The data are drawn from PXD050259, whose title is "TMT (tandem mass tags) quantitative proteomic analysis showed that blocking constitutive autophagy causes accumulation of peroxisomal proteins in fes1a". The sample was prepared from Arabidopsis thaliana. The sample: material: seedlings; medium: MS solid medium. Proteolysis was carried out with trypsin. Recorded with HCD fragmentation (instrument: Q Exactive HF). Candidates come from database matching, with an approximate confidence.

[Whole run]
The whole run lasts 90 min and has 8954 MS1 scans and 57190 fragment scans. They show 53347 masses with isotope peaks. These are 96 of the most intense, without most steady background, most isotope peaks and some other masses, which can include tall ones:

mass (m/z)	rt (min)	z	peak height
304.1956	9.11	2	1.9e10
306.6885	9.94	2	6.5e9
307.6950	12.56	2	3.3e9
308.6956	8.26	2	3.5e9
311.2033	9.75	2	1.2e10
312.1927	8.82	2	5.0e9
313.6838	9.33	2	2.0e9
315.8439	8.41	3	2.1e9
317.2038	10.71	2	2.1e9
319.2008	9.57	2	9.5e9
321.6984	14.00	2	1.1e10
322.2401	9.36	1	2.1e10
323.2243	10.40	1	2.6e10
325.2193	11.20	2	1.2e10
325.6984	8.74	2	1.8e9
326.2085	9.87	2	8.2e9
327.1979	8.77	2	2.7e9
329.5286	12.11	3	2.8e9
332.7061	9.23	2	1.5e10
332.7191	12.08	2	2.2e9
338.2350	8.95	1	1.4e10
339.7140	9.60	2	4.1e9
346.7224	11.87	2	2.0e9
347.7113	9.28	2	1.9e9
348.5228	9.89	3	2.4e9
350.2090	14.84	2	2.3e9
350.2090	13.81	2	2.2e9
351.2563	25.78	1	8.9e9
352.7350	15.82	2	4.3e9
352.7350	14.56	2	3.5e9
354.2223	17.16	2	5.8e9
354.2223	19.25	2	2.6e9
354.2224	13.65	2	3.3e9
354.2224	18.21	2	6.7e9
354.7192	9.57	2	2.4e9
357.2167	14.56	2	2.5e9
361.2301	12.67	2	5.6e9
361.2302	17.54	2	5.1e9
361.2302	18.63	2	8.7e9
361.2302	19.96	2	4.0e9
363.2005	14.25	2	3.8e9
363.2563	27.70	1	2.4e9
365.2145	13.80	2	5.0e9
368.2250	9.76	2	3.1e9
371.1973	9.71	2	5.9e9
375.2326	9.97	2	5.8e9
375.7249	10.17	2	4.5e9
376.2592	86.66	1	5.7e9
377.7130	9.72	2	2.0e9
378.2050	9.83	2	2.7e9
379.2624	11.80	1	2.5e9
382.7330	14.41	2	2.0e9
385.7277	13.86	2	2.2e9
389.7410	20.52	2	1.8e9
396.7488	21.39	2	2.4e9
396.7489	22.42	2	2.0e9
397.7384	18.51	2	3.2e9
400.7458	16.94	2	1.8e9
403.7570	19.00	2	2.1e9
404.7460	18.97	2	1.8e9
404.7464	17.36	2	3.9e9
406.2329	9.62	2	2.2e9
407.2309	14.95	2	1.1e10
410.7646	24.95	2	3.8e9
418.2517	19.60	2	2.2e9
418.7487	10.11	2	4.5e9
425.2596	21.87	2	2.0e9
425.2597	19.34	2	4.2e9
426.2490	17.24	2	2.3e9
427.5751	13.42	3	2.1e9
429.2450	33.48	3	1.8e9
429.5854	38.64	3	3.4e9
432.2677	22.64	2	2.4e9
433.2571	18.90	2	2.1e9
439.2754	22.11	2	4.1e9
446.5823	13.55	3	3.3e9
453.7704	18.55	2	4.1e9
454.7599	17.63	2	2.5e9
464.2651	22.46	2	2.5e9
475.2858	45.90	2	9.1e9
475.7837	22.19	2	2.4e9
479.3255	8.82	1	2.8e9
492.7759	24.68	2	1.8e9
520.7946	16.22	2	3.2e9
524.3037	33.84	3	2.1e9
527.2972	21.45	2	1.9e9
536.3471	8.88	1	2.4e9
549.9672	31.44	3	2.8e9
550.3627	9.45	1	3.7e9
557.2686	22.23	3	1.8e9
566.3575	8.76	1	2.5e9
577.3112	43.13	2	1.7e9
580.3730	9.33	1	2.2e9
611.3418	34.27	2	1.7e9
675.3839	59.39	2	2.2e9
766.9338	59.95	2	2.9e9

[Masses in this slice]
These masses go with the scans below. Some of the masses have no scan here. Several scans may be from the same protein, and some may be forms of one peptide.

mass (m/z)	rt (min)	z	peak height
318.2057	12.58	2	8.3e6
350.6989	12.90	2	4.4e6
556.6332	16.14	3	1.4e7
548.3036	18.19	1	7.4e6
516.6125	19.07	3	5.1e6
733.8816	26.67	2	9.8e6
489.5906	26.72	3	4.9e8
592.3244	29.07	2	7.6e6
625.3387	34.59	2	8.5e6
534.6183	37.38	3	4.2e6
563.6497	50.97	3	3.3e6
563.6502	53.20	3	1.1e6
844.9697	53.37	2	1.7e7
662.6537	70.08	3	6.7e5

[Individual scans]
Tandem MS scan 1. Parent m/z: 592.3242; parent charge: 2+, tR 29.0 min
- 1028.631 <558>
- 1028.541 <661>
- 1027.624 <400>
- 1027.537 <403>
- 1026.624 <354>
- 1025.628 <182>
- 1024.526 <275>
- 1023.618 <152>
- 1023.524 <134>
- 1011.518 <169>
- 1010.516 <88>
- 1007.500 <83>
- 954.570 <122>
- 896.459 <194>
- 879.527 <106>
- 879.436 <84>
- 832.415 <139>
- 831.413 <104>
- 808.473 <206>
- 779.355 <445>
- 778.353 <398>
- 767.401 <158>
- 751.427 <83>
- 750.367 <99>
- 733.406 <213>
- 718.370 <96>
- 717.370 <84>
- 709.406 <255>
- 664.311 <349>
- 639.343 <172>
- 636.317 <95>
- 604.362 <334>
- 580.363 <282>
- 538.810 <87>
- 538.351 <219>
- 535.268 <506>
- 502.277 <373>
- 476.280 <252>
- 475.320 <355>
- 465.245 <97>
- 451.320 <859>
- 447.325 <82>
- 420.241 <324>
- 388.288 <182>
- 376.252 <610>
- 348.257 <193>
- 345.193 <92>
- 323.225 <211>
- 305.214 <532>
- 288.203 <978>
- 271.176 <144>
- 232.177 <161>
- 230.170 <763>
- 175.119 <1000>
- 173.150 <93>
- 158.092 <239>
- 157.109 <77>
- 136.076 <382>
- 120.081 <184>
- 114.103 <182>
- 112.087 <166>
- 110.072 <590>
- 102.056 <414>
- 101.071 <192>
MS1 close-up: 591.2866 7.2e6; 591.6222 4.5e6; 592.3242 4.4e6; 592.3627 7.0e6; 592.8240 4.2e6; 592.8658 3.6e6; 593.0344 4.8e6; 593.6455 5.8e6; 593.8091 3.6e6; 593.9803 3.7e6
Peptide: [TMTpro]-GNYQEIR, 0.75
Source protein: MAG2-interacting protein 2 (MIP2, Q9FIN7), if the peptide is right
Fragment assignments:
- 1028.631 <558> (unassigned)
- 1028.541 <661> (unassigned)
- 1027.624 <400> (unassigned)
- 1027.537 <403> (unassigned)
- 1026.624 <354> (unassigned)
- 1025.628 <182> (unassigned)
- 1024.526 <275> (unassigned)
- 1023.618 <152> (unassigned)
- 1023.524 <134> (unassigned)
- 1011.518 <169> (unassigned)
- 1010.516 <88> (unassigned)
- 1007.500 <83> (unassigned)
- 954.570 <122> (unassigned)
- 896.459 <194> (unassigned)
- 879.527 <106> (unassigned)
- 879.436 <84> (unassigned)
- 832.415 <139> (unassigned)
- 831.413 <104> (unassigned)
- 808.473 <206> (unassigned)
- 779.355 <445> (unassigned)
- 778.353 <398> (unassigned)
- 767.401 <158> (b4)
- 751.427 <83> (unassigned)
- 750.367 <99> (unassigned)
- 733.406 <213> (unassigned)
- 718.370 <96> (unassigned)
- 717.370 <84> (unassigned)
- 709.406 <255> (unassigned)
- 664.311 <349> (unassigned)
- 639.343 <172> (b3)
- 636.317 <95> (unassigned)
- 604.362 <334> (unassigned)
- 580.363 <282> (unassigned)
- 538.810 <87> (unassigned)
- 538.351 <219> (unassigned)
- 535.268 <506> (unassigned)
- 502.277 <373> (unassigned)
- 476.280 <252> (b2)
- 475.320 <355> (unassigned)
- 465.245 <97> (unassigned)
- 451.320 <859> (unassigned)
- 447.325 <82> (unassigned)
- 420.241 <324> (unassigned)
- 388.288 <182> (unassigned)
- 376.252 <610> (unassigned)
- 348.257 <193> (unassigned)
- 345.193 <92> (unassigned)
- 323.225 <211> (unassigned)
- 305.214 <532> (cleaved tag)
- 288.203 <978> (y2)
- 271.176 <144> (y2-NH3)
- 232.177 <161> (unassigned)
- 230.170 <763> (unassigned)
- 175.119 <1000> (y1)
- 173.150 <93> (unassigned)
- 158.092 <239> (y1-NH3)
- 157.109 <77> (y1-H2O)
- 136.076 <382> (Imm-Y)
- 120.081 <184> (unassigned)
- 114.103 <182> (unassigned)
- 112.087 <166> (Imm-R-NH3)
- 110.072 <590> (unassigned)
- 102.056 <414> (Imm-E)
- 101.071 <192> (Imm-Q)

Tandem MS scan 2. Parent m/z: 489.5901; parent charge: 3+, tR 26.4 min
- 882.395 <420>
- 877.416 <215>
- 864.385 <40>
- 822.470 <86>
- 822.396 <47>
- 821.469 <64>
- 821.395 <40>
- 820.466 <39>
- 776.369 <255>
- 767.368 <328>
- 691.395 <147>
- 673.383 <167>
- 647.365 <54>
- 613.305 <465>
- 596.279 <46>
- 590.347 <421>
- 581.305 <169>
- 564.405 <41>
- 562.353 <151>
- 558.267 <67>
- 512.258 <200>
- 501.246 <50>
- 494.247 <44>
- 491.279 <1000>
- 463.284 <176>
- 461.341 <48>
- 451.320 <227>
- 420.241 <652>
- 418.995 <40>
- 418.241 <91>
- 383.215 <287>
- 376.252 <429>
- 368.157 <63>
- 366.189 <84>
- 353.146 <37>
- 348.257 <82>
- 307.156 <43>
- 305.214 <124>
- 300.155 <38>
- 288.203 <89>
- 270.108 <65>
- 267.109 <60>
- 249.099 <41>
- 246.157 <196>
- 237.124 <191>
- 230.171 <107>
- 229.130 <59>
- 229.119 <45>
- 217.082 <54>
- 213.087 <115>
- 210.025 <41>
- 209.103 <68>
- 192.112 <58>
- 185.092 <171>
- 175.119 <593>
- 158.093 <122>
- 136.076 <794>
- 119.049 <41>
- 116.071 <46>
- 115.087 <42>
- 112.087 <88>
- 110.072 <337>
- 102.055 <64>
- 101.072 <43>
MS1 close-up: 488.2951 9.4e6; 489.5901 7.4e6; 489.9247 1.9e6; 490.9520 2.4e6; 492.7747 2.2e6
Peptide: [TMTpro]-DAVTYTEHAR, 0.99
Source protein: Histone H4 (At1g07660, P59259)
Fragment assignments:
- 882.395 <420> (unassigned)
- 877.416 <215> (y7)
- 864.385 <40> (unassigned)
- 822.470 <86> (unassigned)
- 822.396 <47> (unassigned)
- 821.469 <64> (unassigned)
- 821.395 <40> (unassigned)
- 820.466 <39> (unassigned)
- 776.369 <255> (y6)
- 767.368 <328> (unassigned)
- 691.395 <147> (b4)
- 673.383 <167> (b4-H2O)
- 647.365 <54> (unassigned)
- 613.305 <465> (y5)
- 596.279 <46> (y5-NH3)
- 590.347 <421> (b3)
- 581.305 <169> (unassigned)
- 564.405 <41> (unassigned)
- 562.353 <151> (a3)
- 558.267 <67> (unassigned)
- 512.258 <200> (y4)
- 501.246 <50> (unassigned)
- 494.247 <44> (y4-H2O)
- 491.279 <1000> (b2)
- 463.284 <176> (a2)
- 461.341 <48> (unassigned)
- 451.320 <227> (unassigned)
- 420.241 <652> (b1)
- 418.995 <40> (unassigned)
- 418.241 <91> (unassigned)
- 383.215 <287> (y3)
- 376.252 <429> (unassigned)
- 368.157 <63> (int TEH)
- 366.189 <84> (y3-NH3)
- 353.146 <37> (unassigned)
- 348.257 <82> (unassigned)
- 307.156 <43> (y5++)
- 305.214 <124> (cleaved tag)
- 300.155 <38> (unassigned)
- 288.203 <89> (unassigned)
- 270.108 <65> (unassigned)
- 267.109 <60> (int EH)
- 249.099 <41> (int EH-H2O)
- 246.157 <196> (y2)
- 237.124 <191> (unassigned)
- 230.171 <107> (unassigned)
- 229.130 <59> (y2-NH3)
- 229.119 <45> (unassigned)
- 217.082 <54> (unassigned)
- 213.087 <115> (unassigned)
- 210.025 <41> (unassigned)
- 209.103 <68> (int HA)
- 192.112 <58> (y3++)
- 185.092 <171> (unassigned)
- 175.119 <593> (y1)
- 158.093 <122> (y1-NH3)
- 136.076 <794> (Imm-Y)
- 119.049 <41> (unassigned)
- 116.071 <46> (unassigned)
- 115.087 <42> (unassigned)
- 112.087 <88> (Imm-R-NH3)
- 110.072 <337> (Imm-H)
- 102.055 <64> (Imm-E)
- 101.072 <43> (unassigned)

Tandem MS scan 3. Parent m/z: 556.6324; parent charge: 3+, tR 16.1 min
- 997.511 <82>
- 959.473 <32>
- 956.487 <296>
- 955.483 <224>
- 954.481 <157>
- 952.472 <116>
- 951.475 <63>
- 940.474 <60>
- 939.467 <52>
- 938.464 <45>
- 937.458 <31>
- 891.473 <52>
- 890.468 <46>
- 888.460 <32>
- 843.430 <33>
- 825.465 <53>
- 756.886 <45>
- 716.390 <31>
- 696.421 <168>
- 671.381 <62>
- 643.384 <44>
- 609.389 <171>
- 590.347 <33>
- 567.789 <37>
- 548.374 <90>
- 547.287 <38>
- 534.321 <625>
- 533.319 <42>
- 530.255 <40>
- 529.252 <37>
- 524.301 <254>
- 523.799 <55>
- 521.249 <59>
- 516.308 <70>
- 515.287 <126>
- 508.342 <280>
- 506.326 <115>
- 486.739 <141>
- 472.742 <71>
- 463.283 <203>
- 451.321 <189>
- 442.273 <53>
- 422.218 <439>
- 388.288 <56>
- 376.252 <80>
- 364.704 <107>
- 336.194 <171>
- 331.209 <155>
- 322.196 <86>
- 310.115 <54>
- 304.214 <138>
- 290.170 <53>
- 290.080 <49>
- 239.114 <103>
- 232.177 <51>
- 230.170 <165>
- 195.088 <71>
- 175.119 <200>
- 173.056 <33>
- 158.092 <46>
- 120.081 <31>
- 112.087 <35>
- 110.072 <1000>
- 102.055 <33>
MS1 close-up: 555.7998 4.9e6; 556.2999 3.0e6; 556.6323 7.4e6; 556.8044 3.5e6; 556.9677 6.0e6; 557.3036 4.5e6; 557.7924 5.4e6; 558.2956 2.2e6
Peptide: [TMTpro]-ASAHGDESTGK[TMTpro], 0.99
Source protein: Late embryogenesis abundant protein At3g53040 (At3g53040, Q9LF88)
Fragment assignments:
- 997.511 <82> (y7)
- 959.473 <32> (unassigned)
- 956.487 <296> (unassigned)
- 955.483 <224> (unassigned)
- 954.481 <157> (unassigned)
- 952.472 <116> (unassigned)
- 951.475 <63> (unassigned)
- 940.474 <60> (unassigned)
- 939.467 <52> (unassigned)
- 938.464 <45> (unassigned)
- 937.458 <31> (unassigned)
- 891.473 <52> (unassigned)
- 890.468 <46> (unassigned)
- 888.460 <32> (unassigned)
- 843.430 <33> (b6)
- 825.465 <53> (y5)
- 756.886 <45> (unassigned)
- 716.390 <31> (unassigned)
- 696.421 <168> (y4)
- 671.381 <62> (b4)
- 643.384 <44> (a4)
- 609.389 <171> (y3)
- 590.347 <33> (unassigned)
- 567.789 <37> (y8++)
- 548.374 <90> (unassigned)
- 547.287 <38> (unassigned)
- 534.321 <625> (b3)
- 533.319 <42> (unassigned)
- 530.255 <40> (b8++)
- 529.252 <37> (unassigned)
- 524.301 <254> (unassigned)
- 523.799 <55> (unassigned)
- 521.249 <59> (b8-H2O++)
- 516.308 <70> (b3-H2O)
- 515.287 <126> (unassigned)
- 508.342 <280> (y2)
- 506.326 <115> (a3)
- 486.739 <141> (b7++)
- 472.742 <71> (unassigned)
- 463.283 <203> (b2)
- 451.321 <189> (y1)
- 442.273 <53> (unassigned)
- 422.218 <439> (b6++)
- 388.288 <56> (unassigned)
- 376.252 <80> (b1)
- 364.704 <107> (b5++)
- 336.194 <171> (b4++)
- 331.209 <155> (unassigned)
- 322.196 <86> (unassigned)
- 310.115 <54> (int HGD)
- 304.214 <138> (unassigned)
- 290.170 <53> (unassigned)
- 290.080 <49> (unassigned)
- 239.114 <103> (unassigned)
- 232.177 <51> (unassigned)
- 230.170 <165> (unassigned)
- 195.088 <71> (int HG)
- 175.119 <200> (unassigned)
- 173.056 <33> (int GD)
- 158.092 <46> (unassigned)
- 120.081 <31> (unassigned)
- 112.087 <35> (unassigned)
- 110.072 <1000> (Imm-H)
- 102.055 <33> (Imm-E)

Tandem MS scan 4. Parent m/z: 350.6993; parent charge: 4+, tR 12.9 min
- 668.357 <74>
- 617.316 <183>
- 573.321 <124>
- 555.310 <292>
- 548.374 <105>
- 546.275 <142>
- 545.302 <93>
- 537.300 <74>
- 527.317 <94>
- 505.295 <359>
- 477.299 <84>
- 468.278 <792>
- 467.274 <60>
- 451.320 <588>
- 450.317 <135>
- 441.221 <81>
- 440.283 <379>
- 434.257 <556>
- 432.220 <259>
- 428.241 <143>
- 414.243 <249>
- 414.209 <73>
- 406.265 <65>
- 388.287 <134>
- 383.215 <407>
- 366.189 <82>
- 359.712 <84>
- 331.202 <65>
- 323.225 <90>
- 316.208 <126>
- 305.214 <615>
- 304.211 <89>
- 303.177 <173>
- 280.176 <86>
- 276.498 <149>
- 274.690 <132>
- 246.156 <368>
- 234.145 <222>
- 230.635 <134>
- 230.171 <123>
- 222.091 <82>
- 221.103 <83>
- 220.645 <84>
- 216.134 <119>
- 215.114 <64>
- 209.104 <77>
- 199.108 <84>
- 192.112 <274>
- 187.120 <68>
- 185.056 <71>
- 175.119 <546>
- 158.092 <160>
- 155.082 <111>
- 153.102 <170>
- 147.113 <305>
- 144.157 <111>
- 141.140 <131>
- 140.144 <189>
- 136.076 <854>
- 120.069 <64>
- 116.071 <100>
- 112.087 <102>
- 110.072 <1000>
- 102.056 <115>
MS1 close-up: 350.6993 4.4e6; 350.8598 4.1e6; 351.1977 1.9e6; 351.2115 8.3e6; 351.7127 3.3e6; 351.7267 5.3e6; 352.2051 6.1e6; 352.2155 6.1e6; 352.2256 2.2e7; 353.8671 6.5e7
Peptide: [TMTpro]-RAEGHIEAGR, 0.90
Source protein: MAG2-interacting protein 2 (MIP2, Q9FIN7)
Fragment assignments:
- 668.357 <74> (unassigned)
- 617.316 <183> (unassigned)
- 573.321 <124> (unassigned)
- 555.310 <292> (unassigned)
- 548.374 <105> (unassigned)
- 546.275 <142> (unassigned)
- 545.302 <93> (y5)
- 537.300 <74> (unassigned)
- 527.317 <94> (unassigned)
- 505.295 <359> (unassigned)
- 477.299 <84> (unassigned)
- 468.278 <792> (unassigned)
- 467.274 <60> (unassigned)
- 451.320 <588> (unassigned)
- 450.317 <135> (unassigned)
- 441.221 <81> (unassigned)
- 440.283 <379> (unassigned)
- 434.257 <556> (unassigned)
- 432.220 <259> (y4)
- 428.241 <143> (b5++)
- 414.243 <249> (unassigned)
- 414.209 <73> (y4-H2O)
- 406.265 <65> (unassigned)
- 388.287 <134> (unassigned)
- 383.215 <407> (unassigned)
- 366.189 <82> (unassigned)
- 359.712 <84> (b4++)
- 331.202 <65> (b3++)
- 323.225 <90> (unassigned)
- 316.208 <126> (unassigned)
- 305.214 <615> (cleaved tag)
- 304.211 <89> (unassigned)
- 303.177 <173> (y3)
- 280.176 <86> (unassigned)
- 276.498 <149> (unassigned)
- 274.690 <132> (unassigned)
- 246.156 <368> (unassigned)
- 234.145 <222> (unassigned)
- 230.635 <134> (unassigned)
- 230.171 <123> (unassigned)
- 222.091 <82> (unassigned)
- 221.103 <83> (unassigned)
- 220.645 <84> (unassigned)
- 216.134 <119> (unassigned)
- 215.114 <64> (y2-NH3)
- 209.104 <77> (unassigned)
- 199.108 <84> (unassigned)
- 192.112 <274> (unassigned)
- 187.120 <68> (unassigned)
- 185.056 <71> (unassigned)
- 175.119 <546> (y1)
- 158.092 <160> (y1-NH3)
- 155.082 <111> (unassigned)
- 153.102 <170> (unassigned)
- 147.113 <305> (unassigned)
- 144.157 <111> (unassigned)
- 141.140 <131> (unassigned)
- 140.144 <189> (unassigned)
- 136.076 <854> (unassigned)
- 120.069 <64> (unassigned)
- 116.071 <100> (unassigned)
- 112.087 <102> (Imm-R-NH3)
- 110.072 <1000> (Imm-H)
- 102.056 <115> (Imm-E)

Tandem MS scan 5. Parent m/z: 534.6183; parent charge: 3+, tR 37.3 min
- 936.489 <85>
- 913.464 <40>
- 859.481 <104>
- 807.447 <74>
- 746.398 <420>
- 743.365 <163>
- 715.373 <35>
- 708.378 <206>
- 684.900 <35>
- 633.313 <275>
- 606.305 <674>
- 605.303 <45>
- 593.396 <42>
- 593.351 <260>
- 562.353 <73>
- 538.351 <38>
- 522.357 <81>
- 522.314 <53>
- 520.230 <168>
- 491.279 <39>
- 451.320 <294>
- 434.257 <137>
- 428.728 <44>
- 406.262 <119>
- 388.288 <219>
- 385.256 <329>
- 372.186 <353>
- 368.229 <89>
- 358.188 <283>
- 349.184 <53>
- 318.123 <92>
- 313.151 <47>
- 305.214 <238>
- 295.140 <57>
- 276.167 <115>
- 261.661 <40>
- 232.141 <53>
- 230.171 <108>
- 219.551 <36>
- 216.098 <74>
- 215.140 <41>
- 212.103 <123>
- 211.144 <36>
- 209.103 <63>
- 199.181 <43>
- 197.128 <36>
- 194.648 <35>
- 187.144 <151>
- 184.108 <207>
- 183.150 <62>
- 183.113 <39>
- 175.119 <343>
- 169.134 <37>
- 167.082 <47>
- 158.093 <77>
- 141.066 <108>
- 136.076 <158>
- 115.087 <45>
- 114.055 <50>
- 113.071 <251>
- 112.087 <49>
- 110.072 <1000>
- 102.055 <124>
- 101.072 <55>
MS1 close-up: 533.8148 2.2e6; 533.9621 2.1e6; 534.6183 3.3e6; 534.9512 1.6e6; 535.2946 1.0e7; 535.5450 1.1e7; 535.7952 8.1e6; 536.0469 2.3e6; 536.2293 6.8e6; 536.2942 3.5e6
Peptide: [TMTpro]-EGDHIIIGQC[Carbamidomethyl]R, 0.50; [TMTpro]-EGDHLIIGQC[Carbamidomethyl]R, 0.50
Mass alone cannot separate the I and L versions.
Source protein: Small ribosomal subunit protein uS17z (RPS11A, P16181)
Fragment assignments (top candidate):
- 936.489 <85> (unassigned)
- 913.464 <40> (unassigned)
- 859.481 <104> (y7)
- 807.447 <74> (unassigned)
- 746.398 <420> (y6)
- 743.365 <163> (b4)
- 715.373 <35> (a4)
- 708.378 <206> (unassigned)
- 684.900 <35> (unassigned)
- 633.313 <275> (y5)
- 606.305 <674> (b3)
- 605.303 <45> (unassigned)
- 593.396 <42> (unassigned)
- 593.351 <260> (unassigned)
- 562.353 <73> (unassigned)
- 538.351 <38> (unassigned)
- 522.357 <81> (unassigned)
- 522.314 <53> (unassigned)
- 520.230 <168> (y4)
- 491.279 <39> (b2)
- 451.320 <294> (unassigned)
- 434.257 <137> (b1)
- 428.728 <44> (b5++)
- 406.262 <119> (a1)
- 388.288 <219> (unassigned)
- 385.256 <329> (unassigned)
- 372.186 <353> (b4++)
- 368.229 <89> (unassigned)
- 358.188 <283> (unassigned)
- 349.184 <53> (unassigned)
- 318.123 <92> (y2-NH3)
- 313.151 <47> (unassigned)
- 305.214 <238> (cleaved tag)
- 295.140 <57> (unassigned)
- 276.167 <115> (unassigned)
- 261.661 <40> (unassigned)
- 232.141 <53> (unassigned)
- 230.171 <108> (unassigned)
- 219.551 <36> (unassigned)
- 216.098 <74> (unassigned)
- 215.140 <41> (unassigned)
- 212.103 <123> (unassigned)
- 211.144 <36> (unassigned)
- 209.103 <63> (unassigned)
- 199.181 <43> (unassigned)
- 197.128 <36> (unassigned)
- 194.648 <35> (unassigned)
- 187.144 <151> (unassigned)
- 184.108 <207> (unassigned)
- 183.150 <62> (unassigned)
- 183.113 <39> (unassigned)
- 175.119 <343> (y1)
- 169.134 <37> (unassigned)
- 167.082 <47> (unassigned)
- 158.093 <77> (y1-NH3)
- 141.066 <108> (unassigned)
- 136.076 <158> (unassigned)
- 115.087 <45> (unassigned)
- 114.055 <50> (unassigned)
- 113.071 <251> (unassigned)
- 112.087 <49> (Imm-R-NH3)
- 110.072 <1000> (Imm-H)
- 102.055 <124> (Imm-E)
- 101.072 <55> (Imm-Q)

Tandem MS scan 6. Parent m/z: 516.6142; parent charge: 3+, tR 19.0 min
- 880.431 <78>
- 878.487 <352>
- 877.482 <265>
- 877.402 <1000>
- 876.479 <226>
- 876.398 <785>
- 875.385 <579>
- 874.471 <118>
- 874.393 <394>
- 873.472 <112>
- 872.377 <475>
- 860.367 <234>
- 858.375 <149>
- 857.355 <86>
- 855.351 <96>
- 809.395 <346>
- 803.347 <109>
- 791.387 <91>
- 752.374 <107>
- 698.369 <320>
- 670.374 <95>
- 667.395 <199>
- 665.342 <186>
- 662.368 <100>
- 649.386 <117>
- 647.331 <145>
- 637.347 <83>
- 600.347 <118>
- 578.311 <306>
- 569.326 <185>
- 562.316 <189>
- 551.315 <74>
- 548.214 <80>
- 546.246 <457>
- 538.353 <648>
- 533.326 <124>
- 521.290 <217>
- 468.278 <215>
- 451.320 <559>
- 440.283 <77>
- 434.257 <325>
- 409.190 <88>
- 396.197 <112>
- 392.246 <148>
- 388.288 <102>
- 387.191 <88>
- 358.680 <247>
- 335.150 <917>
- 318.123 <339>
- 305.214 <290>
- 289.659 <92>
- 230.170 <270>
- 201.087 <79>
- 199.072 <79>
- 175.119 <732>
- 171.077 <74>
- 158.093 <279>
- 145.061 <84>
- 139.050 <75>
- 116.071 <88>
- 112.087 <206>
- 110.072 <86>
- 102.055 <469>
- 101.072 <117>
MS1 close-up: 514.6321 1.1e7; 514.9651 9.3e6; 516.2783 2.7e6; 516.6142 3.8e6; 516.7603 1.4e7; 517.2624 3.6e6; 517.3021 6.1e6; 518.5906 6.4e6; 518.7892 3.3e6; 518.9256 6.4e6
Peptide: [TMTpro]-SEGSSGAESK[TMTpro] picked at isotope +1, 0.99
Source protein: NERD domain-containing protein (C24_LOCUS5391, A0A5S9WS47)
Fragment assignments:
- 880.431 <78> (b7)
- 878.487 <352> (unassigned)
- 877.482 <265> (unassigned)
- 877.402 <1000> (unassigned)
- 876.479 <226> (unassigned)
- 876.398 <785> (unassigned)
- 875.385 <579> (unassigned)
- 874.471 <118> (unassigned)
- 874.393 <394> (unassigned)
- 873.472 <112> (unassigned)
- 872.377 <475> (unassigned)
- 860.367 <234> (unassigned)
- 858.375 <149> (unassigned)
- 857.355 <86> (unassigned)
- 855.351 <96> (unassigned)
- 809.395 <346> (b6)
- 803.347 <109> (unassigned)
- 791.387 <91> (b6-H2O)
- 752.374 <107> (b5)
- 698.369 <320> (unassigned)
- 670.374 <95> (unassigned)
- 667.395 <199> (y3)
- 665.342 <186> (b4)
- 662.368 <100> (unassigned)
- 649.386 <117> (y3-H2O)
- 647.331 <145> (b4-H2O)
- 637.347 <83> (a4)
- 600.347 <118> (unassigned)
- 578.311 <306> (b3)
- 569.326 <185> (unassigned)
- 562.316 <189> (unassigned)
- 551.315 <74> (unassigned)
- 548.214 <80> (unassigned)
- 546.246 <457> (unassigned)
- 538.353 <648> (y2)
- 533.326 <124> (unassigned)
- 521.290 <217> (b2)
- 468.278 <215> (unassigned)
- 451.320 <559> (y1)
- 440.283 <77> (unassigned)
- 434.257 <325> (unassigned)
- 409.190 <88> (unassigned)
- 396.197 <112> (unassigned)
- 392.246 <148> (b1)
- 388.288 <102> (unassigned)
- 387.191 <88> (unassigned)
- 358.680 <247> (unassigned)
- 335.150 <917> (unassigned)
- 318.123 <339> (unassigned)
- 305.214 <290> (cleaved tag)
- 289.659 <92> (unassigned)
- 230.170 <270> (unassigned)
- 201.087 <79> (unassigned)
- 199.072 <79> (unassigned)
- 175.119 <732> (unassigned)
- 171.077 <74> (unassigned)
- 158.093 <279> (unassigned)
- 145.061 <84> (unassigned)
- 139.050 <75> (unassigned)
- 116.071 <88> (unassigned)
- 112.087 <206> (unassigned)
- 110.072 <86> (unassigned)
- 102.055 <469> (Imm-E)
- 101.072 <117> (unassigned)

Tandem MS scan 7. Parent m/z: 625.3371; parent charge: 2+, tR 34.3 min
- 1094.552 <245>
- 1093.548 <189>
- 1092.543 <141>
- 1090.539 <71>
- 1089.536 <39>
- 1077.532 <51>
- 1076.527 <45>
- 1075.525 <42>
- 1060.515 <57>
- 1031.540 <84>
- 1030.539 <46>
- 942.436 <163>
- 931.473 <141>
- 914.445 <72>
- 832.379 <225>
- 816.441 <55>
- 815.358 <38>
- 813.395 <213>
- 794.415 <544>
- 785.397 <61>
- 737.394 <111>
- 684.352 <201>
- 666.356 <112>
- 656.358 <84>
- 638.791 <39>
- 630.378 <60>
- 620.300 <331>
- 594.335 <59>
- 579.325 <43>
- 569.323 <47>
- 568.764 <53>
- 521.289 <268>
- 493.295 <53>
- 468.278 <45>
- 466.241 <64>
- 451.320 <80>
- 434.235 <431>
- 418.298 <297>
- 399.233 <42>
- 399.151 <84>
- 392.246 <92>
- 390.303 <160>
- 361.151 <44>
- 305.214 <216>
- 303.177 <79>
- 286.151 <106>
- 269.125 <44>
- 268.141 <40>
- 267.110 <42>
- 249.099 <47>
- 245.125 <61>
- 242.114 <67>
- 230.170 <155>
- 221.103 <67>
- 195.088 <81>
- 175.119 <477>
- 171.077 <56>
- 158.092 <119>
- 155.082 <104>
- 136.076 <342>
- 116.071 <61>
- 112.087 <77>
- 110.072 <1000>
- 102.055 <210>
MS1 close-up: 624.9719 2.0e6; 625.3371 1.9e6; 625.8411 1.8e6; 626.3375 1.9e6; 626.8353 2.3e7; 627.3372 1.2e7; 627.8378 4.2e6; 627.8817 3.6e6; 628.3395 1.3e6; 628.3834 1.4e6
Peptide: [TMTpro]-IPDADTASR, 0.95
Source protein: NERD domain-containing protein (C24_LOCUS5391, A0A5S9WS47)
Fragment assignments:
- 1094.552 <245> (unassigned)
- 1093.548 <189> (unassigned)
- 1092.543 <141> (unassigned)
- 1090.539 <71> (unassigned)
- 1089.536 <39> (unassigned)
- 1077.532 <51> (unassigned)
- 1076.527 <45> (unassigned)
- 1075.525 <42> (unassigned)
- 1060.515 <57> (unassigned)
- 1031.540 <84> (unassigned)
- 1030.539 <46> (unassigned)
- 942.436 <163> (unassigned)
- 931.473 <141> (unassigned)
- 914.445 <72> (unassigned)
- 832.379 <225> (y8)
- 816.441 <55> (b5)
- 815.358 <38> (y8-NH3)
- 813.395 <213> (unassigned)
- 794.415 <544> (unassigned)
- 785.397 <61> (unassigned)
- 737.394 <111> (unassigned)
- 684.352 <201> (unassigned)
- 666.356 <112> (unassigned)
- 656.358 <84> (unassigned)
- 638.791 <39> (unassigned)
- 630.378 <60> (b3)
- 620.300 <331> (y6)
- 594.335 <59> (unassigned)
- 579.325 <43> (unassigned)
- 569.323 <47> (unassigned)
- 568.764 <53> (unassigned)
- 521.289 <268> (unassigned)
- 493.295 <53> (unassigned)
- 468.278 <45> (unassigned)
- 466.241 <64> (unassigned)
- 451.320 <80> (unassigned)
- 434.235 <431> (y4)
- 418.298 <297> (b1)
- 399.233 <42> (unassigned)
- 399.151 <84> (int PDAD)
- 392.246 <92> (unassigned)
- 390.303 <160> (a1)
- 361.151 <44> (unassigned)
- 305.214 <216> (cleaved tag)
- 303.177 <79> (unassigned)
- 286.151 <106> (unassigned)
- 269.125 <44> (unassigned)
- 268.141 <40> (unassigned)
- 267.110 <42> (unassigned)
- 249.099 <47> (unassigned)
- 245.125 <61> (y2-NH3)
- 242.114 <67> (unassigned)
- 230.170 <155> (unassigned)
- 221.103 <67> (unassigned)
- 195.088 <81> (unassigned)
- 175.119 <477> (y1)
- 171.077 <56> (unassigned)
- 158.092 <119> (y1-NH3)
- 155.082 <104> (unassigned)
- 136.076 <342> (unassigned)
- 116.071 <61> (unassigned)
- 112.087 <77> (Imm-R-NH3)
- 110.072 <1000> (unassigned)
- 102.055 <210> (unassigned)

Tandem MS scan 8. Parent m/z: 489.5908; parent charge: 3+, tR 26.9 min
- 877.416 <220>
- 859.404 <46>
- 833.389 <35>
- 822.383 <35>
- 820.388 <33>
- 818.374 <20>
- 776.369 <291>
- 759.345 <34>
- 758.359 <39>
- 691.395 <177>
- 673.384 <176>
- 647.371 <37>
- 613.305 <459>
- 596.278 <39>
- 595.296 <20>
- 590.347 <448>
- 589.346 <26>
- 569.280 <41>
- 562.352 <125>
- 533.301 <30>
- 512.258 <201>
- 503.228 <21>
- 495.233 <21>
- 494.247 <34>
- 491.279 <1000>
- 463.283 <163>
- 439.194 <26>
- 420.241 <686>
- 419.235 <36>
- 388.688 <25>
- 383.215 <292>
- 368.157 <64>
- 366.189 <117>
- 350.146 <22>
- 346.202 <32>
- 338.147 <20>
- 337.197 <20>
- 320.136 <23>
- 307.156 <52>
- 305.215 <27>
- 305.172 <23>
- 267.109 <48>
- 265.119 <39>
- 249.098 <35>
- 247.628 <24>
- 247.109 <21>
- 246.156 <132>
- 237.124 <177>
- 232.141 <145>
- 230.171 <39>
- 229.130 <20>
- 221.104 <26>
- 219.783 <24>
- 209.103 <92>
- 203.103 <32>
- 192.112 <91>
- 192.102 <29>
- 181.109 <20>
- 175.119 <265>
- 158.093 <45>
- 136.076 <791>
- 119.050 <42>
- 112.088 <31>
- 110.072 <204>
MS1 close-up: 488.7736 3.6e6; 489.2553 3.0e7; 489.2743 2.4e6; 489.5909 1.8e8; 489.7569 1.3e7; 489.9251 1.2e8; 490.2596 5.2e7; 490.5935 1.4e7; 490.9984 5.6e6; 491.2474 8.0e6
Same precursor as scan 2. Shared peaks include that scan's y2, y3, y3++, y4, y5, y5++, y6 and y7.
Peptide: [TMTpro]-DAVTYTEHAR, 0.99
Source protein: Histone H4 (At1g07660, P59259)
Fragment assignments:
- 877.416 <220> (y7)
- 859.404 <46> (y7-H2O)
- 833.389 <35> (unassigned)
- 822.383 <35> (unassigned)
- 820.388 <33> (unassigned)
- 818.374 <20> (unassigned)
- 776.369 <291> (y6)
- 759.345 <34> (y6-NH3)
- 758.359 <39> (y6-H2O)
- 691.395 <177> (b4)
- 673.384 <176> (b4-H2O)
- 647.371 <37> (unassigned)
- 613.305 <459> (y5)
- 596.278 <39> (y5-NH3)
- 595.296 <20> (y5-H2O)
- 590.347 <448> (b3)
- 589.346 <26> (unassigned)
- 569.280 <41> (unassigned)
- 562.352 <125> (a3)
- 533.301 <30> (unassigned)
- 512.258 <201> (y4)
- 503.228 <21> (unassigned)
- 495.233 <21> (y4-NH3)
- 494.247 <34> (y4-H2O)
- 491.279 <1000> (b2)
- 463.283 <163> (a2)
- 439.194 <26> (int TEHA)
- 420.241 <686> (b1)
- 419.235 <36> (unassigned)
- 388.688 <25> (y6++)
- 383.215 <292> (y3)
- 368.157 <64> (int TEH)
- 366.189 <117> (y3-NH3)
- 350.146 <22> (int TEH-H2O)
- 346.202 <32> (unassigned)
- 338.147 <20> (int EHA)
- 337.197 <20> (unassigned)
- 320.136 <23> (int EHA-H2O)
- 307.156 <52> (y5++)
- 305.215 <27> (cleaved tag)
- 305.172 <23> (unassigned)
- 267.109 <48> (int EH)
- 265.119 <39> (int TY)
- 249.098 <35> (int EH-H2O)
- 247.628 <24> (y4-H2O++)
- 247.109 <21> (int TY-H2O)
- 246.156 <132> (y2)
- 237.124 <177> (int TY-CO)
- 232.141 <145> (unassigned)
- 230.171 <39> (unassigned)
- 229.130 <20> (y2-NH3)
- 221.104 <26> (unassigned)
- 219.783 <24> (unassigned)
- 209.103 <92> (int HA)
- 203.103 <32> (unassigned)
- 192.112 <91> (y3++)
- 192.102 <29> (unassigned)
- 181.109 <20> (int HA-CO)
- 175.119 <265> (y1)
- 158.093 <45> (y1-NH3)
- 136.076 <791> (Imm-Y)
- 119.050 <42> (unassigned)
- 112.088 <31> (Imm-R-NH3)
- 110.072 <204> (Imm-H)

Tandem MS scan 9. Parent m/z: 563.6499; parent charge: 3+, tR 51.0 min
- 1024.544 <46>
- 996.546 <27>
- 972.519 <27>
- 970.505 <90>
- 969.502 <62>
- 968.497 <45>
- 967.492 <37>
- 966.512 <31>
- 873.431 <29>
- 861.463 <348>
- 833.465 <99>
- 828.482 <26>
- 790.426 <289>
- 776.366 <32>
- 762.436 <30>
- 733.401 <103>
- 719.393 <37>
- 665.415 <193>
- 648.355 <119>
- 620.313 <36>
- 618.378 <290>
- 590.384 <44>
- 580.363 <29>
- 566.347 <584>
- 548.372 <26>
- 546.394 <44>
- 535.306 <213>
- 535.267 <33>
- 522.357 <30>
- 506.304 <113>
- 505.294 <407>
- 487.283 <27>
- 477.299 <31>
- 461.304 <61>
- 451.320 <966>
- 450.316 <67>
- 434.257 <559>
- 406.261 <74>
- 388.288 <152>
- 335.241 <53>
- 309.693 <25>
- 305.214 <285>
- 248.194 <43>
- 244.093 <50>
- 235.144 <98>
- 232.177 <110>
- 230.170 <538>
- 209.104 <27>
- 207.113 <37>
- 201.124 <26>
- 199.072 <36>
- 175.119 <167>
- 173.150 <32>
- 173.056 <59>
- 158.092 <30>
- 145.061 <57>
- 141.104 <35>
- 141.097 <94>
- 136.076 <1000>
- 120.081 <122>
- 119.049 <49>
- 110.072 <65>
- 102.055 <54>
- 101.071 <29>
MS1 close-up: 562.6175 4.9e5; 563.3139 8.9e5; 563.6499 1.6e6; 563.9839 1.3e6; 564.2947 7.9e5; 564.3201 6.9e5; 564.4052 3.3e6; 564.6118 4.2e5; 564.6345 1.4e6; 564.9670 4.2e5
Peptide: [TMTpro]-EAIDGAYVDK[TMTpro], 0.99
Source protein: Small ribosomal subunit protein uS17z (RPS11A, P16181)
Fragment assignments:
- 1024.544 <46> (unassigned)
- 996.546 <27> (unassigned)
- 972.519 <27> (unassigned)
- 970.505 <90> (unassigned)
- 969.502 <62> (unassigned)
- 968.497 <45> (unassigned)
- 967.492 <37> (unassigned)
- 966.512 <31> (unassigned)
- 873.431 <29> (unassigned)
- 861.463 <348> (b6)
- 833.465 <99> (a6)
- 828.482 <26> (y4)
- 790.426 <289> (b5)
- 776.366 <32> (unassigned)
- 762.436 <30> (a5)
- 733.401 <103> (b4)
- 719.393 <37> (unassigned)
- 665.415 <193> (y3)
- 648.355 <119> (unassigned)
- 620.313 <36> (unassigned)
- 618.378 <290> (b3)
- 590.384 <44> (a3)
- 580.363 <29> (unassigned)
- 566.347 <584> (y2)
- 548.372 <26> (unassigned)
- 546.394 <44> (unassigned)
- 535.306 <213> (unassigned)
- 535.267 <33> (unassigned)
- 522.357 <30> (unassigned)
- 506.304 <113> (unassigned)
- 505.294 <407> (b2)
- 487.283 <27> (b2-H2O)
- 477.299 <31> (a2)
- 461.304 <61> (unassigned)
- 451.320 <966> (y1)
- 450.316 <67> (unassigned)
- 434.257 <559> (b1)
- 406.261 <74> (a1)
- 388.288 <152> (unassigned)
- 335.241 <53> (unassigned)
- 309.693 <25> (unassigned)
- 305.214 <285> (cleaved tag)
- 248.194 <43> (unassigned)
- 244.093 <50> (int DGA)
- 235.144 <98> (unassigned)
- 232.177 <110> (unassigned)
- 230.170 <538> (unassigned)
- 209.104 <27> (unassigned)
- 207.113 <37> (unassigned)
- 201.124 <26> (unassigned)
- 199.072 <36> (unassigned)
- 175.119 <167> (unassigned)
- 173.150 <32> (unassigned)
- 173.056 <59> (int DG)
- 158.092 <30> (unassigned)
- 145.061 <57> (int DG-CO)
- 141.104 <35> (unassigned)
- 141.097 <94> (unassigned)
- 136.076 <1000> (Imm-Y)
- 120.081 <122> (unassigned)
- 119.049 <49> (unassigned)
- 110.072 <65> (unassigned)
- 102.055 <54> (Imm-E)
- 101.071 <29> (unassigned)

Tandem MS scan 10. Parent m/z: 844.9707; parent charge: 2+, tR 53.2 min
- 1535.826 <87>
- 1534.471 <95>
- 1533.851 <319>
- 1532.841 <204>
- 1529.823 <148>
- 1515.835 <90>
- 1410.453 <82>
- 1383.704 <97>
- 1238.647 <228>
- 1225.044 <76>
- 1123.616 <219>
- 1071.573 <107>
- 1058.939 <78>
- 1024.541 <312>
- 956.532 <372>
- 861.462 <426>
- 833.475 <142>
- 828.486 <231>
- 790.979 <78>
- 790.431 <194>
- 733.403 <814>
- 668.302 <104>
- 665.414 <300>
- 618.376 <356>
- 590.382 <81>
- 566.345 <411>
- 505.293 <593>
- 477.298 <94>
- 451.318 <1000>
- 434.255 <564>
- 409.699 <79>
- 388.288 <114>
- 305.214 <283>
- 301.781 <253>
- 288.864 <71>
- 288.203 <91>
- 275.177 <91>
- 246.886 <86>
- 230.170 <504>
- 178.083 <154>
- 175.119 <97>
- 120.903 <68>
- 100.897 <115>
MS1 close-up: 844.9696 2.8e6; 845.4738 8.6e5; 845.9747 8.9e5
Same neutral mass as scan 9, at another charge, but 2 min later. Shared peaks include that scan's b3, b4, b5, b6, y1, y2, y3 and y4.
Peptide: [TMTpro]-EAIDGAYVDK[TMTpro], 0.99
Source protein: Small ribosomal subunit protein uS17z (RPS11A, P16181)
Fragment assignments:
- 1535.826 <87> (unassigned)
- 1534.471 <95> (unassigned)
- 1533.851 <319> (unassigned)
- 1532.841 <204> (unassigned)
- 1529.823 <148> (unassigned)
- 1515.835 <90> (unassigned)
- 1410.453 <82> (unassigned)
- 1383.704 <97> (unassigned)
- 1238.647 <228> (y9-NH3)
- 1225.044 <76> (unassigned)
- 1123.616 <219> (unassigned)
- 1071.573 <107> (y7)
- 1058.939 <78> (unassigned)
- 1024.541 <312> (unassigned)
- 956.532 <372> (y6)
- 861.462 <426> (b6)
- 833.475 <142> (unassigned)
- 828.486 <231> (y4)
- 790.979 <78> (unassigned)
- 790.431 <194> (b5)
- 733.403 <814> (b4)
- 668.302 <104> (unassigned)
- 665.414 <300> (y3)
- 618.376 <356> (b3)
- 590.382 <81> (a3)
- 566.345 <411> (y2)
- 505.293 <593> (b2)
- 477.298 <94> (a2)
- 451.318 <1000> (y1)
- 434.255 <564> (b1)
- 409.699 <79> (unassigned)
- 388.288 <114> (unassigned)
- 305.214 <283> (cleaved tag)
- 301.781 <253> (unassigned)
- 288.864 <71> (unassigned)
- 288.203 <91> (unassigned)
- 275.177 <91> (unassigned)
- 246.886 <86> (unassigned)
- 230.170 <504> (unassigned)
- 178.083 <154> (unassigned)
- 175.119 <97> (unassigned)
- 120.903 <68> (unassigned)
- 100.897 <115> (unassigned)

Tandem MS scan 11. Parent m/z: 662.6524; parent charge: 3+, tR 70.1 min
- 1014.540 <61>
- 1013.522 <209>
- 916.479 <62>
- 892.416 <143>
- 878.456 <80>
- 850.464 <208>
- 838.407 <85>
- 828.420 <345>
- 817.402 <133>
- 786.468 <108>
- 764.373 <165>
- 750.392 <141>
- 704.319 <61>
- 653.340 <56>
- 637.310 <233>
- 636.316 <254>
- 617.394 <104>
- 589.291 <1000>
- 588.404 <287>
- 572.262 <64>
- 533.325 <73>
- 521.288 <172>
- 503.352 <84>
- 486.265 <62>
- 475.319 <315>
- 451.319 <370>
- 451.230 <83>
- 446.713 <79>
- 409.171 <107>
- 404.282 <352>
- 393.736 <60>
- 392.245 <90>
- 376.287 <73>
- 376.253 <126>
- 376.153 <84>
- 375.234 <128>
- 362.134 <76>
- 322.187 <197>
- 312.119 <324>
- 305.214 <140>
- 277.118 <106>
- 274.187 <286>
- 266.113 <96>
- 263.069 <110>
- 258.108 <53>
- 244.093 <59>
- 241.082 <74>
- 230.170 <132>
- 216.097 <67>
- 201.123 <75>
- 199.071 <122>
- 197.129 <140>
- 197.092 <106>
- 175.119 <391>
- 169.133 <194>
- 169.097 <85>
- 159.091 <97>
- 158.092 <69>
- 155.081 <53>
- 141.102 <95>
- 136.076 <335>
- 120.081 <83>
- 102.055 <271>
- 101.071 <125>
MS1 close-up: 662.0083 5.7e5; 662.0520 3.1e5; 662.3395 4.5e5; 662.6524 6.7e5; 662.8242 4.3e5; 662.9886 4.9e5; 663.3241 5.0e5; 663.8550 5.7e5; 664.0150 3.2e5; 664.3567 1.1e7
Peptide: [TMTpro]-SEDQESQQLWEFR, 0.90
Source protein: MAG2-interacting protein 2 (MIP2, Q9FIN7)
Fragment assignments:
- 1014.540 <61> (unassigned)
- 1013.522 <209> (unassigned)
- 916.479 <62> (unassigned)
- 892.416 <143> (unassigned)
- 878.456 <80> (y6)
- 850.464 <208> (unassigned)
- 838.407 <85> (unassigned)
- 828.420 <345> (unassigned)
- 817.402 <133> (unassigned)
- 786.468 <108> (unassigned)
- 764.373 <165> (b4)
- 750.392 <141> (y5)
- 704.319 <61> (unassigned)
- 653.340 <56> (unassigned)
- 637.310 <233> (y4)
- 636.316 <254> (b3)
- 617.394 <104> (unassigned)
- 589.291 <1000> (unassigned)
- 588.404 <287> (unassigned)
- 572.262 <64> (unassigned)
- 533.325 <73> (unassigned)
- 521.288 <172> (b2)
- 503.352 <84> (unassigned)
- 486.265 <62> (unassigned)
- 475.319 <315> (unassigned)
- 451.319 <370> (unassigned)
- 451.230 <83> (y3)
- 446.713 <79> (unassigned)
- 409.171 <107> (unassigned)
- 404.282 <352> (unassigned)
- 393.736 <60> (unassigned)
- 392.245 <90> (b1)
- 376.287 <73> (unassigned)
- 376.253 <126> (unassigned)
- 376.153 <84> (unassigned)
- 375.234 <128> (unassigned)
- 362.134 <76> (unassigned)
- 322.187 <197> (y2)
- 312.119 <324> (unassigned)
- 305.214 <140> (cleaved tag)
- 277.118 <106> (unassigned)
- 274.187 <286> (unassigned)
- 266.113 <96> (unassigned)
- 263.069 <110> (unassigned)
- 258.108 <53> (unassigned)
- 244.093 <59> (unassigned)
- 241.082 <74> (unassigned)
- 230.170 <132> (unassigned)
- 216.097 <67> (unassigned)
- 201.123 <75> (unassigned)
- 199.071 <122> (unassigned)
- 197.129 <140> (unassigned)
- 197.092 <106> (unassigned)
- 175.119 <391> (y1)
- 169.133 <194> (unassigned)
- 169.097 <85> (unassigned)
- 159.091 <97> (Imm-W)
- 158.092 <69> (y1-NH3)
- 155.081 <53> (unassigned)
- 141.102 <95> (unassigned)
- 136.076 <335> (unassigned)
- 120.081 <83> (Imm-F)
- 102.055 <271> (Imm-E)
- 101.071 <125> (Imm-Q)
Likely also present: [TMTpro]-AVLM[Oxidation]DLEPGTM[Oxidation]DSLR, 3+, precursor 662.01. Ions: 375.234 = y3, 475.319 = b2, 588.404 = b3, 850.464 = b5, 892.416 = y8

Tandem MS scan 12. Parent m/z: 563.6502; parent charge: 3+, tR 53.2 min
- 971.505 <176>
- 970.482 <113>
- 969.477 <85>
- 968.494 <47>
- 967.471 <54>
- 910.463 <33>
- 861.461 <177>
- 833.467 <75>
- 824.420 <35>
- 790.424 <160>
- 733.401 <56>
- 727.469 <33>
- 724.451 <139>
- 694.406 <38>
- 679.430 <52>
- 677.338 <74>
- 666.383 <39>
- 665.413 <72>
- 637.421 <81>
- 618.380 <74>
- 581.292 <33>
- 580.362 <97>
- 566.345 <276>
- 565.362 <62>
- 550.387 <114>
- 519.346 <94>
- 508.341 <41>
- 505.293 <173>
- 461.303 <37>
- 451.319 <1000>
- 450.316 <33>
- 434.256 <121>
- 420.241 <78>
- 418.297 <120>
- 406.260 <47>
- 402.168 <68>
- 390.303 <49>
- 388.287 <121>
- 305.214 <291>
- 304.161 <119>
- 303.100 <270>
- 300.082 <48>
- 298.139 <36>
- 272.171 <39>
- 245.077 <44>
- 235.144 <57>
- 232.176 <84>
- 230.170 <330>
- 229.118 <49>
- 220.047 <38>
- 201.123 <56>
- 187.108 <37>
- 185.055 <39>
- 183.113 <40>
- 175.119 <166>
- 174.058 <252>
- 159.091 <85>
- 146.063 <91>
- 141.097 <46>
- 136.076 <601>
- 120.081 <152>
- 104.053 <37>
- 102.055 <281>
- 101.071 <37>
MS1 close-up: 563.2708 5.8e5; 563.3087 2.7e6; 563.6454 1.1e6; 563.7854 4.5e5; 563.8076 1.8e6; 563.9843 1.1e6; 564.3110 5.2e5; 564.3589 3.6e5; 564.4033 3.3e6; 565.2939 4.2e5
Same precursor as scan 9, but 2 min later. Shared peaks include that scan's b2, b3, b4, b5, b6, y1, y2 and y3.
Peptide: [TMTpro]-EAIDGAYVDK[TMTpro], 0.99
Source protein: Small ribosomal subunit protein uS17z (RPS11A, P16181)
Fragment assignments:
- 971.505 <176> (unassigned)
- 970.482 <113> (unassigned)
- 969.477 <85> (unassigned)
- 968.494 <47> (unassigned)
- 967.471 <54> (unassigned)
- 910.463 <33> (unassigned)
- 861.461 <177> (b6)
- 833.467 <75> (a6)
- 824.420 <35> (unassigned)
- 790.424 <160> (b5)
- 733.401 <56> (b4)
- 727.469 <33> (unassigned)
- 724.451 <139> (unassigned)
- 694.406 <38> (unassigned)
- 679.430 <52> (unassigned)
- 677.338 <74> (unassigned)
- 666.383 <39> (unassigned)
- 665.413 <72> (y3)
- 637.421 <81> (unassigned)
- 618.380 <74> (b3)
- 581.292 <33> (unassigned)
- 580.362 <97> (unassigned)
- 566.345 <276> (y2)
- 565.362 <62> (unassigned)
- 550.387 <114> (unassigned)
- 519.346 <94> (unassigned)
- 508.341 <41> (unassigned)
- 505.293 <173> (b2)
- 461.303 <37> (unassigned)
- 451.319 <1000> (y1)
- 450.316 <33> (unassigned)
- 434.256 <121> (b1)
- 420.241 <78> (unassigned)
- 418.297 <120> (unassigned)
- 406.260 <47> (a1)
- 402.168 <68> (unassigned)
- 390.303 <49> (unassigned)
- 388.287 <121> (unassigned)
- 305.214 <291> (cleaved tag)
- 304.161 <119> (unassigned)
- 303.100 <270> (unassigned)
- 300.082 <48> (unassigned)
- 298.139 <36> (unassigned)
- 272.171 <39> (unassigned)
- 245.077 <44> (unassigned)
- 235.144 <57> (unassigned)
- 232.176 <84> (unassigned)
- 230.170 <330> (unassigned)
- 229.118 <49> (unassigned)
- 220.047 <38> (unassigned)
- 201.123 <56> (unassigned)
- 187.108 <37> (unassigned)
- 185.055 <39> (unassigned)
- 183.113 <40> (unassigned)
- 175.119 <166> (unassigned)
- 174.058 <252> (unassigned)
- 159.091 <85> (unassigned)
- 146.063 <91> (unassigned)
- 141.097 <46> (unassigned)
- 136.076 <601> (Imm-Y)
- 120.081 <152> (unassigned)
- 104.053 <37> (unassigned)
- 102.055 <281> (Imm-E)
- 101.071 <37> (unassigned)

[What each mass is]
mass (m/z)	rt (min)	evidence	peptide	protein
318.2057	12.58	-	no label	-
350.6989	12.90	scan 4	[TMTpro]-RAEGHIEAGR	MIP2
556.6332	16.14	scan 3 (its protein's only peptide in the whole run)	[TMTpro]-ASAHGDESTGK[TMTpro]	At3g53040 (rests on one peptide)
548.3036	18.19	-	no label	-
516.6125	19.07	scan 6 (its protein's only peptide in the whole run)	[TMTpro]-SEGSSGAESK[TMTpro] picked at isotope +1	NERD domain-containing protein (A0A5S9WS47) (rests on one peptide)
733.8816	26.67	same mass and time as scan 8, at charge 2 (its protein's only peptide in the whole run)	[TMTpro]-DAVTYTEHAR	At1g07660 (rests on one peptide)
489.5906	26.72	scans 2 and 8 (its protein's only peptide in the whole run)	[TMTpro]-DAVTYTEHAR	At1g07660 (rests on one peptide)
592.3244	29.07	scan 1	[TMTpro]-GNYQEIR (uncertain)	MIP2, if the peptide is right
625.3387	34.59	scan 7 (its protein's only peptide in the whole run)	[TMTpro]-IPDADTASR	NERD domain-containing protein (A0A5S9WS47) (rests on one peptide)
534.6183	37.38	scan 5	[TMTpro]-EGDHIIIGQC[Carbamidomethyl]R (I or L uncertain)	RPS11A
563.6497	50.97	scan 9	[TMTpro]-EAIDGAYVDK[TMTpro]	RPS11A
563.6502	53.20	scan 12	[TMTpro]-EAIDGAYVDK[TMTpro]	RPS11A
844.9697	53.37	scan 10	[TMTpro]-EAIDGAYVDK[TMTpro]	RPS11A
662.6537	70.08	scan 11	[TMTpro]-SEDQESQQLWEFR	MIP2

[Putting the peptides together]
- Scans 4 and 11: 2 peptides of MAG2-interacting protein 2 (MIP2, Q9FIN7). These scans cover residues 528-540 and 887-896 of its 2376 residues. Scan 1 may belong here too.
- Scans 5, 9, 10 and 12: 2 peptides of Small ribosomal subunit protein uS17z (RPS11A, P16181). These scans cover residues 48-57 and 120-130 of its 160 residues.
- Scans 6 and 7: 2 peptides of NERD domain-containing protein (C24_LOCUS5391, A0A5S9WS47). These scans cover residues 56-64 and 275-284 of its 319 residues.